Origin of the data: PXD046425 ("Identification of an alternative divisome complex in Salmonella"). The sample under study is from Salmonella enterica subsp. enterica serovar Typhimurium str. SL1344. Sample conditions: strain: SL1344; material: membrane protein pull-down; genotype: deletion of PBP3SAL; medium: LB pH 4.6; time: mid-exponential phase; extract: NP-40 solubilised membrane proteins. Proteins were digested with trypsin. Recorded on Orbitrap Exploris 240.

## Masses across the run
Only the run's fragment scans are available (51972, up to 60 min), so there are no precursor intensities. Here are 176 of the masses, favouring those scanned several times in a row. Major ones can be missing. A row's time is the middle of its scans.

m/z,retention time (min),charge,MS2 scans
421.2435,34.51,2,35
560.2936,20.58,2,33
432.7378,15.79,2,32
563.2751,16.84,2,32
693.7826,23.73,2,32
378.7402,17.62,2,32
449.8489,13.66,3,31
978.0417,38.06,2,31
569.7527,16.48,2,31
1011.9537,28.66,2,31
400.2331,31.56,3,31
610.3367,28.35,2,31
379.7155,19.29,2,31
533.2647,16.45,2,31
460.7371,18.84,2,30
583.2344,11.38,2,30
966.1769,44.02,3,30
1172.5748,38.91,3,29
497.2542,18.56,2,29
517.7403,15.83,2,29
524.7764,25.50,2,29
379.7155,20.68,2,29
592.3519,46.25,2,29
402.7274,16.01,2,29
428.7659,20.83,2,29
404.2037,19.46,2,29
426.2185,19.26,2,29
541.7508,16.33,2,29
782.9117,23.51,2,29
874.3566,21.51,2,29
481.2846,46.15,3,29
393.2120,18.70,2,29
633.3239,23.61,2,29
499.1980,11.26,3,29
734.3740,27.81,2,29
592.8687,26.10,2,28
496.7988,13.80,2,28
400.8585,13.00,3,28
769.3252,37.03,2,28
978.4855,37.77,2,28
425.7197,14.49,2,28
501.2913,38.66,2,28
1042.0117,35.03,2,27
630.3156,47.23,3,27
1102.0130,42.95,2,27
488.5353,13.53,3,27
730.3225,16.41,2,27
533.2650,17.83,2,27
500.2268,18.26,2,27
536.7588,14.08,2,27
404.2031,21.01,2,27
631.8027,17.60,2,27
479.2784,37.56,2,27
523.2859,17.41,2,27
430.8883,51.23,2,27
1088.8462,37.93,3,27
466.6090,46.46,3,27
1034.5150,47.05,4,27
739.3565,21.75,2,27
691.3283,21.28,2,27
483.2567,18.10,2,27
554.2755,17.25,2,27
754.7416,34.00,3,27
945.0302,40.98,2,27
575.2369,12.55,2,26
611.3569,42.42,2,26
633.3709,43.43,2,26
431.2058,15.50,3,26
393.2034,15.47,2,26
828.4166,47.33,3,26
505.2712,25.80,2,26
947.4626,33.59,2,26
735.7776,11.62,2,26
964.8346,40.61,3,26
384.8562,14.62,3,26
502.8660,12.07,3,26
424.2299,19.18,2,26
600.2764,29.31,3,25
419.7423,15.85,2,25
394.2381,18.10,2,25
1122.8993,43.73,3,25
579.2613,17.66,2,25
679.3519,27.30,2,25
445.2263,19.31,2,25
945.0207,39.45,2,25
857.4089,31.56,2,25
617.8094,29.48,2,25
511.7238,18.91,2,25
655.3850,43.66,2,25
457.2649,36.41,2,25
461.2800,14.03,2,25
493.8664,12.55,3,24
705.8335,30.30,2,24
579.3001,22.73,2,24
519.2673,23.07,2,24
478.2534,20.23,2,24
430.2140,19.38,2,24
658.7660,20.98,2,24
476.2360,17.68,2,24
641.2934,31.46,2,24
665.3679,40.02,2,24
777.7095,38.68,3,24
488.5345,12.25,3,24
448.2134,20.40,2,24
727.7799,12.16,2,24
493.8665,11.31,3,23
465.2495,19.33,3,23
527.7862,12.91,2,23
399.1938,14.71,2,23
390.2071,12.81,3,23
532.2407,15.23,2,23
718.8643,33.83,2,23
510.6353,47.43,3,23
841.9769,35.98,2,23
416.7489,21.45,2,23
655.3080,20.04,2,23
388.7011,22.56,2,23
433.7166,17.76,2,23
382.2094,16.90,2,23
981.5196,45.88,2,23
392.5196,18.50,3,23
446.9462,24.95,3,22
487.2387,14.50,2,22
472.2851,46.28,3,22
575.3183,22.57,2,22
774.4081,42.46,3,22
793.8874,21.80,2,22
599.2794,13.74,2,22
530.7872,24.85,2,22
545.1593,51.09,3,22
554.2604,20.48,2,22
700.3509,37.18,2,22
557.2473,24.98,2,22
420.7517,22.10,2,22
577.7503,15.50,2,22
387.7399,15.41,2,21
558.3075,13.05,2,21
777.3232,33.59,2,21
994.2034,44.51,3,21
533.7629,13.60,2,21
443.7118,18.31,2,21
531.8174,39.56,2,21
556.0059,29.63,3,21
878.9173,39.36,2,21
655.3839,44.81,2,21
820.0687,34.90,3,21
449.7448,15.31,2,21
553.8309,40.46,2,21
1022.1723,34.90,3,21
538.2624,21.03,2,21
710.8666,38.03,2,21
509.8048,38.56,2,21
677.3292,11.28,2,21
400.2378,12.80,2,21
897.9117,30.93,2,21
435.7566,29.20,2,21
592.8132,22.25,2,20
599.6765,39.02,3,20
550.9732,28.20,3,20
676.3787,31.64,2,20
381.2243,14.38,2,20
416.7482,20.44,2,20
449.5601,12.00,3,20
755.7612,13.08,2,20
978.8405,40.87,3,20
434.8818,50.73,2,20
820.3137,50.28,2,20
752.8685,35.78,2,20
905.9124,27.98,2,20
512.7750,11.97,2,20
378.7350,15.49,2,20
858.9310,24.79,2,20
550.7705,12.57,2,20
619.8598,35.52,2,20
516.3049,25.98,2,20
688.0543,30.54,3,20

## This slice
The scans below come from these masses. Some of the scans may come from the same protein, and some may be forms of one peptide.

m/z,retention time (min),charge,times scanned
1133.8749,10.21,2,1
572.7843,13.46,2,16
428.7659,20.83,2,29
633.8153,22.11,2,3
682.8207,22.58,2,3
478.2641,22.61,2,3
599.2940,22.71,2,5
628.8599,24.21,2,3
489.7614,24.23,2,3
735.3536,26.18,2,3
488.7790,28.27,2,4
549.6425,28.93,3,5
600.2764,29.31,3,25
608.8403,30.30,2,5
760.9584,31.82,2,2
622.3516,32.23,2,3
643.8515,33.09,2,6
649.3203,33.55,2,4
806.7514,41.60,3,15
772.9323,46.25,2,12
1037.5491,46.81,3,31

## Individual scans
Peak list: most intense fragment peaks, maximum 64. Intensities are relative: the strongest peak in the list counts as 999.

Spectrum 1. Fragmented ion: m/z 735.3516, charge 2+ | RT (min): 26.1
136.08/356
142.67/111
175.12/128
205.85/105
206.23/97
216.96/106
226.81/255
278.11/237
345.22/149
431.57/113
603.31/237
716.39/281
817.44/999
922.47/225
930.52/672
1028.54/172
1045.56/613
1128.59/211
Candidate peptides:
1. YNM(ox)DLTLEEAVR: secure, 99%
Protein: Chaperone protein DnaJ (dnaJ, P0A1G7)
Fragment ions: y1 175.12 | y3 345.22 | y5 603.31 | y6 716.39 | y7 817.44 | y8 930.52 | y9 1045.56 | b2 278.11 | y10-CH4SO 1128.59 | immonium Y 136.08

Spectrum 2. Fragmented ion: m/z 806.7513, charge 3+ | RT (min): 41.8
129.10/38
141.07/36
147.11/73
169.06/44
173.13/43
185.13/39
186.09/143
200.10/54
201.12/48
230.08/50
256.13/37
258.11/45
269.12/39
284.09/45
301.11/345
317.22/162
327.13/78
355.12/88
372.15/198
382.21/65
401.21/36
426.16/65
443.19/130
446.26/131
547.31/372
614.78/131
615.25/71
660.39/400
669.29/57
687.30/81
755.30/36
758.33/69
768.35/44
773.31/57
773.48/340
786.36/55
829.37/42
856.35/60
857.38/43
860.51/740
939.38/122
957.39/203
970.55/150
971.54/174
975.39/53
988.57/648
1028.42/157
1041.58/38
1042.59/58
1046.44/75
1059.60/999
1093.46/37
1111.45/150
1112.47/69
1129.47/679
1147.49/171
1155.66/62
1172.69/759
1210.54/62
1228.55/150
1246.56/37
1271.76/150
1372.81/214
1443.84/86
Candidate peptides:
1. ANDAAGDGTTTATVLAQSIITEGLK: secure, 99%
Protein: Chaperonin GroEL (groEL, P0A1D3)
Fragment ions: y1 147.11 | y3 317.22 | y4 446.26 | y5 547.31 | y6 660.39 | y7 773.48 | y8 860.51 | y9 988.57 | y10 1059.60 | y11 1172.69 | y12 1271.76 | y13 1372.81 | y14 1443.84 | b2 186.09 | b3 301.11 | b4 372.15 | b5 443.19 | b9 773.31 | b12 1046.44 | b13 1147.49 | b14 1246.56 | y1-H2O 129.10 | y9-H2O 970.55 | y9-NH3 971.54 | y11-NH3 1155.66 | b2-NH3 169.06 | b3-NH3 284.09 | b4-NH3 355.12 | b5-NH3 426.16 | b9-H2O 755.30 | b10-H2O 856.35 | b11-H2O 957.39 | b12-H2O 1028.42 | b13-H2O 1129.47 | b14-H2O 1228.55 | int. TV-CO 173.13 | int. LA 185.13 | int. AQ 200.10 | int. TV 201.12 | int. ND 230.08 | int. DAA 258.11 | int. ITEG 401.21

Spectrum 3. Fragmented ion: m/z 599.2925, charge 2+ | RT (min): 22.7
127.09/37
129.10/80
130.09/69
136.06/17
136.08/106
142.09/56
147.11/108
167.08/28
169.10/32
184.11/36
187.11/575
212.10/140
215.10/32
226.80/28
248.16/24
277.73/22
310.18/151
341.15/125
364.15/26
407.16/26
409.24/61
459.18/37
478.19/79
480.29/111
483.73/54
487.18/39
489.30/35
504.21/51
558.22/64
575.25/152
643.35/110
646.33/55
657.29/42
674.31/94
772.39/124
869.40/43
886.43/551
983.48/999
Candidate peptides:
1. DVPNEYAVYK: secure, 99%
Protein: serine-type D-Ala-D-Ala carboxypeptidase (G1W59_07860, A0A718Y7X2)
Fragment ions: y1 147.11 | y2 310.18 | y3 409.24 | y4 480.29 | y5 643.35 | y6 772.39 | y7 886.43 | y8 983.48 | b2 215.10 | y1-H2O 129.10 | y1-NH3 130.09 | y7-NH3 869.40 | y8-NH3²⁺ 483.73 | a2 187.11 | int. PN-CO 184.11 | int. PN 212.10 | int. PNE 341.15 | int. EYA 364.15 | int. NEY 407.16 | int. NEYA 478.19 | int. PNEY 504.21 | int. PNEYA 575.25 | int. PNEYAV 674.31 | immonium Y 136.08

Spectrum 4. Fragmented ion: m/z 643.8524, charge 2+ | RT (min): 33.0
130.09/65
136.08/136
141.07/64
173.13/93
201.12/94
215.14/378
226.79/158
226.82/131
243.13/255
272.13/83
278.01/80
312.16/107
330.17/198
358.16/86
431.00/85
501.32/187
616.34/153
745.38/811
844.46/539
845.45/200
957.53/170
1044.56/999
Candidate peptides:
1. LESLVEDLVNR: secure, 99%
Protein: Chaperone protein DnaK (dnaK, Q56073)
Fragment ions: y4 501.32 | y5 616.34 | y6 745.38 | y7 844.46 | y8 957.53 | y9 1044.56 | b2 243.13 | b3 330.17 | y2-NH3 272.13 | b3-H2O 312.16 | a2 215.14 | int. SL-CO 173.13 | int. SL 201.12 | int. EDL 358.16

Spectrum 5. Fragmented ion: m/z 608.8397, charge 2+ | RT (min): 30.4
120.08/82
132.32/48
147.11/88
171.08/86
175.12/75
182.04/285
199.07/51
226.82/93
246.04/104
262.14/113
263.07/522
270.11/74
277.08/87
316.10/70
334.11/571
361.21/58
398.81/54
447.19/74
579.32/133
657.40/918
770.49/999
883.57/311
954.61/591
Candidate peptides:
1. DM(ox)ALIGQALIR: secure, 99%
Protein: serine-type D-Ala-D-Ala carboxypeptidase (G1W59_07860, A0A718Y7X2)
Fragment ions: y1 175.12 | y6 657.40 | y7 770.49 | y8 883.57 | y9 954.61 | b2 263.07 | b3 334.11 | b4 447.19 | b2-CH4SO 199.07 | b3-CH4SO 270.11 | b3-H2O 316.10

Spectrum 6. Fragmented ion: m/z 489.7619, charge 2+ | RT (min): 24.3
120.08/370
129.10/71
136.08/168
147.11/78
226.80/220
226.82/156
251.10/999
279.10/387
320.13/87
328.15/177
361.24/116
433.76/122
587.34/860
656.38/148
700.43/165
Candidate peptides:
1. DYLPETIK: secure, 98%
Protein: Acyltransferase (oafA, A0A0H3NDF2)
Fragment ions: y1 147.11 | y3 361.24 | y5 587.34 | y6 700.43 | b2 279.10 | y1-H2O 129.10 | a2 251.10 | int. PET 328.15 | immonium Y 136.08

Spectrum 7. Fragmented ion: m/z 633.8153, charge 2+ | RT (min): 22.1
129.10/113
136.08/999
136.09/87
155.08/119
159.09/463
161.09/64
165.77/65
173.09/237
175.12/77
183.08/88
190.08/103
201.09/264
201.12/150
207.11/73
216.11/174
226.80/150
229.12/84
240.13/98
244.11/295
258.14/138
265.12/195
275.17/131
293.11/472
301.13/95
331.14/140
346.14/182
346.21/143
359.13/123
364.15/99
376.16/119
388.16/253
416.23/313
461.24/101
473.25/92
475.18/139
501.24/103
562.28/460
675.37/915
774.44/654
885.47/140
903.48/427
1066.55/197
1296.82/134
Candidate peptides:
1. EAYEVLTDAQK: secure, 99%
Protein: Chaperone protein DnaJ (dnaJ, P0A1G7)
Fragment ions: y2 275.17 | y3 346.21 | y4 461.24 | y5 562.28 | y6 675.37 | y7 774.44 | y8 903.48 | y9 1066.55 | b2 201.09 | b3 364.15 | y1-H2O 129.10 | y2-NH3 258.14 | y8-H2O 885.47 | b2-H2O 183.08 | b3-H2O 346.14 | b4-H2O 475.18 | a2 173.09 | int. EV-CO 201.12 | int. EV 229.12 | int. YE-CO 265.12 | int. YE 293.11 | immonium Y 136.08

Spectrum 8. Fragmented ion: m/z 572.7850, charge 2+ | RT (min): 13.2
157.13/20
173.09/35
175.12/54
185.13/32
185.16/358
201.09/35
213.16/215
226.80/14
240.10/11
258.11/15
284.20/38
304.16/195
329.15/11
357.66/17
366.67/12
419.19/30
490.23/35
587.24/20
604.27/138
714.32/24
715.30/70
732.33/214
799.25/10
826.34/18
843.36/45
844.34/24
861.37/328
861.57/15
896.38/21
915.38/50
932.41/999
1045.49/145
Candidate peptides:
1. VLAEQNADER: secure, 99%
Protein: serine-type D-Ala-D-Ala carboxypeptidase (G1W59_07860, A0A718Y7X2)
Fragment ions: y1 175.12 | y2 304.16 | y3 419.19 | y4 490.23 | y5 604.27 | y6 732.33 | y6²⁺ 366.67 | y7 861.37 | y8 932.41 | y9 1045.49 | b2 213.16 | b3 284.20 | y5-NH3 587.24 | y6-H2O 714.32 | y6-NH3 715.30 | y6-H2O²⁺ 357.66 | y7-H2O 843.36 | y7-NH3 844.34 | y8-NH3 915.38 | a2 185.16 | int. AE-CO 173.09 | int. AE 201.09 | int. EQ-H2O 240.10 | int. EQ 258.11 | int. AEQ 329.15

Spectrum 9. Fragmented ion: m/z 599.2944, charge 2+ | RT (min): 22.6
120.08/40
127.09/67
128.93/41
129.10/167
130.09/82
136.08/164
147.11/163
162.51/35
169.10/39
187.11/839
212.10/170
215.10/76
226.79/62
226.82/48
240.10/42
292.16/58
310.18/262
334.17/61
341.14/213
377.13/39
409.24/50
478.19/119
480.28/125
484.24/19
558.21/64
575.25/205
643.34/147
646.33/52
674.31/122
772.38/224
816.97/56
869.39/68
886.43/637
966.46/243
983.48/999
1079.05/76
Same precursor as scan 3 and at about the same time. Recurring here: that scan's y1, y2, y3, y4, y5, y6, y7 and y8.
Candidate peptides:
1. DVPNEYAVYK: secure, 99%
Protein: serine-type D-Ala-D-Ala carboxypeptidase (G1W59_07860, A0A718Y7X2)
Fragment ions: y1 147.11 | y2 310.18 | y3 409.24 | y4 480.28 | y5 643.34 | y6 772.38 | y7 886.43 | y8 983.48 | b2 215.10 | y1-H2O 129.10 | y1-NH3 130.09 | y8-NH3 966.46 | a2 187.11 | int. PN 212.10 | int. YAV 334.17 | int. PNE 341.14 | int. NEYA 478.19 | int. PNEYA 575.25 | int. PNEYAV 674.31 | immonium Y 136.08

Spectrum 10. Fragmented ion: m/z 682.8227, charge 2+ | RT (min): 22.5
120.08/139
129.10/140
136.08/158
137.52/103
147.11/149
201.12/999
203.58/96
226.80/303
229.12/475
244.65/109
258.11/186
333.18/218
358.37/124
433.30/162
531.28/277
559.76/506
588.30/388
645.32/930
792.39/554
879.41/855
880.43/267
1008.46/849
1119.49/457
Candidate peptides:
1. DLQESFGGPTGEK: secure, 99%
Protein: Chaperone protein DnaJ (dnaJ, P0A1G7)
Fragment ions: y1 147.11 | y3 333.18 | y5 531.28 | y6 588.30 | y7 645.32 | y8 792.39 | y9 879.41 | y10 1008.46 | b2 229.12 | y1-H2O 129.10 | y11-NH3 1119.49 | y11-H2O²⁺ 559.76 | a2 201.12 | int. QE 258.11 | immonium F 120.08

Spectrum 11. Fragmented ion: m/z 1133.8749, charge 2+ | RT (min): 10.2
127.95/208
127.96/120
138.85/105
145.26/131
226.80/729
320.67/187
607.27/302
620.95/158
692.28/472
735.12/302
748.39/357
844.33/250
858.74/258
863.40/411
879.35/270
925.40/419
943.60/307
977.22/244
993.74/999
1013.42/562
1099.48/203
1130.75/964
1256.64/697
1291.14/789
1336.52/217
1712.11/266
Candidate peptides: unknown

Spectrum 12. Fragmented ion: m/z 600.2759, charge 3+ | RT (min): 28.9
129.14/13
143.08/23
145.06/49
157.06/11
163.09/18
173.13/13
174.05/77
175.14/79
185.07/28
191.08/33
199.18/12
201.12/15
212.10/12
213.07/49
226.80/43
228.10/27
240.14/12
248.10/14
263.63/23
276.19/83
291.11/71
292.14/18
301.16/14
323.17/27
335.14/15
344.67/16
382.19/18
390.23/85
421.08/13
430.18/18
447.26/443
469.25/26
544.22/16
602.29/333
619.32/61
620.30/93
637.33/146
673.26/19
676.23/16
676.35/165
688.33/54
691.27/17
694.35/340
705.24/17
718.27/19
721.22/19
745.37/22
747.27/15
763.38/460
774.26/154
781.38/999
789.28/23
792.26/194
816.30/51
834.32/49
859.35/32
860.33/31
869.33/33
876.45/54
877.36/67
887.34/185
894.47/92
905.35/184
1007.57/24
Candidate peptides: none found

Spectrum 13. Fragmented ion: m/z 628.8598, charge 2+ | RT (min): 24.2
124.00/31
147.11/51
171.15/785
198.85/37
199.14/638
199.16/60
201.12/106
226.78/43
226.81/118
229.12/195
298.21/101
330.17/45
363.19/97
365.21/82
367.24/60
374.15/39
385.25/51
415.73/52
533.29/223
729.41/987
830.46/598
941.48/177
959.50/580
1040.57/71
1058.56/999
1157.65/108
Candidate peptides:
1. VVVETPVGLSEK: secure, 99%
Protein: Chaperone protein DnaJ (dnaJ, P0A1G7)
Fragment ions: y1 147.11 | y3 363.19 | y5 533.29 | y7 729.41 | y7²⁺ 365.21 | y8 830.46 | y8²⁺ 415.73 | y9 959.50 | y10 1058.56 | y11 1157.65 | b2 199.14 | b3 298.21 | y9-H2O 941.48 | y10-H2O 1040.57 | a2 171.15 | int. LS 201.12 | int. VE 229.12 | int. VET 330.17 | int. PVGL 367.24

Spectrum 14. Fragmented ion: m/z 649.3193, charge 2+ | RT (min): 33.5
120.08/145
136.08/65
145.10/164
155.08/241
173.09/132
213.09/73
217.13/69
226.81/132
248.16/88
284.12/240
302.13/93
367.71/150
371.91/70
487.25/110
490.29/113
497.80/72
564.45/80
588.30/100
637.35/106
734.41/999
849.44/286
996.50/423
Candidate peptides:
1. ATEFDPFELTK: secure, 99%
Protein: NADH-quinone oxidoreductase subunit C/D (nuoC, P0A1Y6)
Fragment ions: y2 248.16 | y4 490.29 | y5 637.35 | y6 734.41 | y6²⁺ 367.71 | y7 849.44 | y8 996.50 | b2 173.09 | b3 302.13 | b2-H2O 155.08 | b3-H2O 284.12 | a2 145.10 | int. DP 213.09 | int. PFELT 588.30 | immonium F 120.08

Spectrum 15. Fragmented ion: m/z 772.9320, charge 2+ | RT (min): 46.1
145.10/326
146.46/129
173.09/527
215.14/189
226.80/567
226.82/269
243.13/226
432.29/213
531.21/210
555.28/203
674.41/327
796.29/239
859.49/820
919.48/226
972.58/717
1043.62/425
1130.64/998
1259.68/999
Candidate peptides:
1. TAIESALNALETALK: secure, 99%
Protein: Chaperone protein DnaK (dnaK, Q56073)
Fragment ions: y4 432.29 | y6 674.41 | y8 859.49 | y9 972.58 | y10 1043.62 | y11 1130.64 | y12 1259.68 | b2 173.09 | b6-H2O 555.28 | a2 145.10 | int. IE-CO 215.14 | int. IE 243.13

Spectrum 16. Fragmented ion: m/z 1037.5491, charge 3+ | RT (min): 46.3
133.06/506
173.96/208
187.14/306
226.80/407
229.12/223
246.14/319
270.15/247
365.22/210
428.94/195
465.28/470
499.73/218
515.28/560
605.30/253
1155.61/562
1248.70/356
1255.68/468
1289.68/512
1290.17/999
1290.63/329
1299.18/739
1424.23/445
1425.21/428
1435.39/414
Candidate peptides: unassigned

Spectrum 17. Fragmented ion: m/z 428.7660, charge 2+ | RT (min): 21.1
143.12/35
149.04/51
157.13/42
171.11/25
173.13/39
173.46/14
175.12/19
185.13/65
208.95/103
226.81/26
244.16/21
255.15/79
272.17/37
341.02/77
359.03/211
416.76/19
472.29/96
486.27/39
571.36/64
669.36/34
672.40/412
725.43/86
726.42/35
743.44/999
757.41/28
Candidate peptides:
1. LASVLTPR: outside chance, 35%
2. LASVITPR: outside chance, 35%
Protein: LacI family DNA-binding transcriptional regulator (G1W55_20275, A0A718Y6H9), if the peptide is right
Fragment ions (top candidate): y1 175.12 | y2 272.17 | y6 672.40 | y7 743.44 | b2 185.13 | y2-NH3 255.15 | y7-H2O 725.43 | a2 157.13 | a3 244.16

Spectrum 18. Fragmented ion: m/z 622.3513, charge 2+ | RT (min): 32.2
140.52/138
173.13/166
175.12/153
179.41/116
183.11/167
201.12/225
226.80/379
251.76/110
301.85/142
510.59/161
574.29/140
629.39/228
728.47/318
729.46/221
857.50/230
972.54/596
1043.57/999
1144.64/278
Candidate peptides:
1. VTADEVDILLR: secure, 99%
Protein: Glycerol-3-phosphate dehydrogenase (glpA, A0A0H3NDR3)
Fragment ions: y1 175.12 | y5 629.39 | y6 728.47 | y7 857.50 | y8 972.54 | y9 1043.57 | y10 1144.64 | b2 201.12 | b2-H2O 183.11 | a2 173.13

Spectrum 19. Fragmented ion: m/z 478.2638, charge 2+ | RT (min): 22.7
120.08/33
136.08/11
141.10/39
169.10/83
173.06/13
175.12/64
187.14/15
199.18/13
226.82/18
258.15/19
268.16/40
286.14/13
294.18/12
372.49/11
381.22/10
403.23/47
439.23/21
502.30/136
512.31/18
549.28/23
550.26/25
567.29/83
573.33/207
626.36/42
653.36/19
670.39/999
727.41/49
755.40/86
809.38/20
Candidate peptides:
1. DGIPAVVER: secure, 99%
Protein: Large ribosomal subunit protein uL2 (rplB, P60428)
Fragment ions: y1 175.12 | y3 403.23 | y4 502.30 | y5 573.33 | y6 670.39 | b2 173.06 | b3 286.14 | y6-NH3 653.36 | a3 258.15 | int. PA-CO 141.10 | int. PA 169.10 | int. GIP 268.16

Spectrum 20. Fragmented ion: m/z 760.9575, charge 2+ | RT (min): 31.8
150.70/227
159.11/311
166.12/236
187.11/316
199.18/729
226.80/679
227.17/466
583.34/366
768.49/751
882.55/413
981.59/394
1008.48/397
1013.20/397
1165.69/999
Candidate peptides:
1. IIEPSVNPALIGAVK: probable, 90%
Protein: Glycerol-3-phosphate dehydrogenase (glpA, A0A0H3NDR3)
Fragment ions: y8 768.49 | y9 882.55 | y10 981.59 | y12 1165.69 | y12²⁺ 583.34 | b2 227.17 | a2 199.18

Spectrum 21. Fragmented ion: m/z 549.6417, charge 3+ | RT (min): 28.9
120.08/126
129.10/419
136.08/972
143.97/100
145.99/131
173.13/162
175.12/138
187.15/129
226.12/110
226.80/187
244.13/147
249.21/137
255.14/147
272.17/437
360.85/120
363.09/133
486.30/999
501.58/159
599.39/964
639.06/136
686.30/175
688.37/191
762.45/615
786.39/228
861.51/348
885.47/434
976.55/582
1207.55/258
Candidate peptides:
1. ASLGVDKDVYLTIPR: secure, 99%
Protein: serine-type D-Ala-D-Ala carboxypeptidase (G1W59_07860, A0A718Y7X2)
Fragment ions: y1 175.12 | y2 272.17 | y4 486.30 | y5 599.39 | y6 762.45 | y7 861.51 | y8 976.55 | b8 786.39 | b9 885.47 | b13²⁺ 688.37 | y2-NH3 255.14 | immonium Y 136.08

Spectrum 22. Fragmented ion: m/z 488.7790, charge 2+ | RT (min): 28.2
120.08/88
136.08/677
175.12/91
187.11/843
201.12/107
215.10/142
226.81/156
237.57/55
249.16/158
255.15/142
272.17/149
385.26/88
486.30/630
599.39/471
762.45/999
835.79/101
Relative to scan 21, the neutral mass is about 670.36 Da lighter. Recurring here: scan 21's y1, y2, y4, y5 and y6.
Candidate peptides:
1. DVYLTIPR: secure, 99%
Protein: serine-type D-Ala-D-Ala carboxypeptidase (G1W59_07860, A0A718Y7X2)
Fragment ions: y1 175.12 | y2 272.17 | y3 385.26 | y4 486.30 | y5 599.39 | y6 762.45 | b2 215.10 | y2-NH3 255.15 | a2 187.11 | immonium Y 136.08

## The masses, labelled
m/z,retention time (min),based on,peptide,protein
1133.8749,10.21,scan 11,no label,-
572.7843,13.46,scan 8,VLAEQNADER,serine-type D-Ala-D-Ala carboxypeptidase (A0A718Y7X2)
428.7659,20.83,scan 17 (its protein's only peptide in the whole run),LASVLTPR (only a guess),"LacI family DNA-binding transcriptional regulator (A0A718Y6H9), if the peptide is right (rests on one peptide)"
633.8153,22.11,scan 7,EAYEVLTDAQK,dnaJ
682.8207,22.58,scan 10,DLQESFGGPTGEK,dnaJ
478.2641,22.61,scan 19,DGIPAVVER,rplB
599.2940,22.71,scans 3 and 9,DVPNEYAVYK,serine-type D-Ala-D-Ala carboxypeptidase (A0A718Y7X2)
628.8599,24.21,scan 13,VVVETPVGLSEK,dnaJ
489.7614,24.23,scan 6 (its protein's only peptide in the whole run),DYLPETIK,oafA (rests on one peptide)
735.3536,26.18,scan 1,YNM(ox)DLTLEEAVR,dnaJ
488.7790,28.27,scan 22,DVYLTIPR,serine-type D-Ala-D-Ala carboxypeptidase (A0A718Y7X2)
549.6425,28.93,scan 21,ASLGVDKDVYLTIPR,serine-type D-Ala-D-Ala carboxypeptidase (A0A718Y7X2)
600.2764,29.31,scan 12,no label,-
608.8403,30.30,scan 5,DM(ox)ALIGQALIR,serine-type D-Ala-D-Ala carboxypeptidase (A0A718Y7X2)
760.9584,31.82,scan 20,IIEPSVNPALIGAVK,glpA
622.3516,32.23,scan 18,VTADEVDILLR,glpA
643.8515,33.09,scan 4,LESLVEDLVNR,dnaK
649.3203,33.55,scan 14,ATEFDPFELTK,nuoC
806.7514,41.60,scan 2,ANDAAGDGTTTATVLAQSIITEGLK,groEL
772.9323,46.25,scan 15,TAIESALNALETALK,dnaK
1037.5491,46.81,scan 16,no label,-

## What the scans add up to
- Scans 1, 7, 10 and 13: 4 peptides of Chaperone protein DnaJ (dnaJ, P0A1G7). These scans cover residues 52-62, 122-133, 328-339 and 346-358 of its 379 residues.
- Scans 3, 5, 8, 9, 21 and 22: 5 peptides of serine-type D-Ala-D-Ala carboxypeptidase (G1W59_07860, A0A718Y7X2). These scans cover residues 59-68, 193-213 and 317-331 of its 403 residues.
- Scans 4 and 15: 2 peptides of Chaperone protein DnaK (dnaK, Q56073). These scans cover residues 305-315 and 563-577 of its 638 residues.
- Scans 18 and 20: 2 peptides of Glycerol-3-phosphate dehydrogenase (glpA, A0A0H3NDR3). These scans cover residues 128-142 and 283-293 of its 542 residues.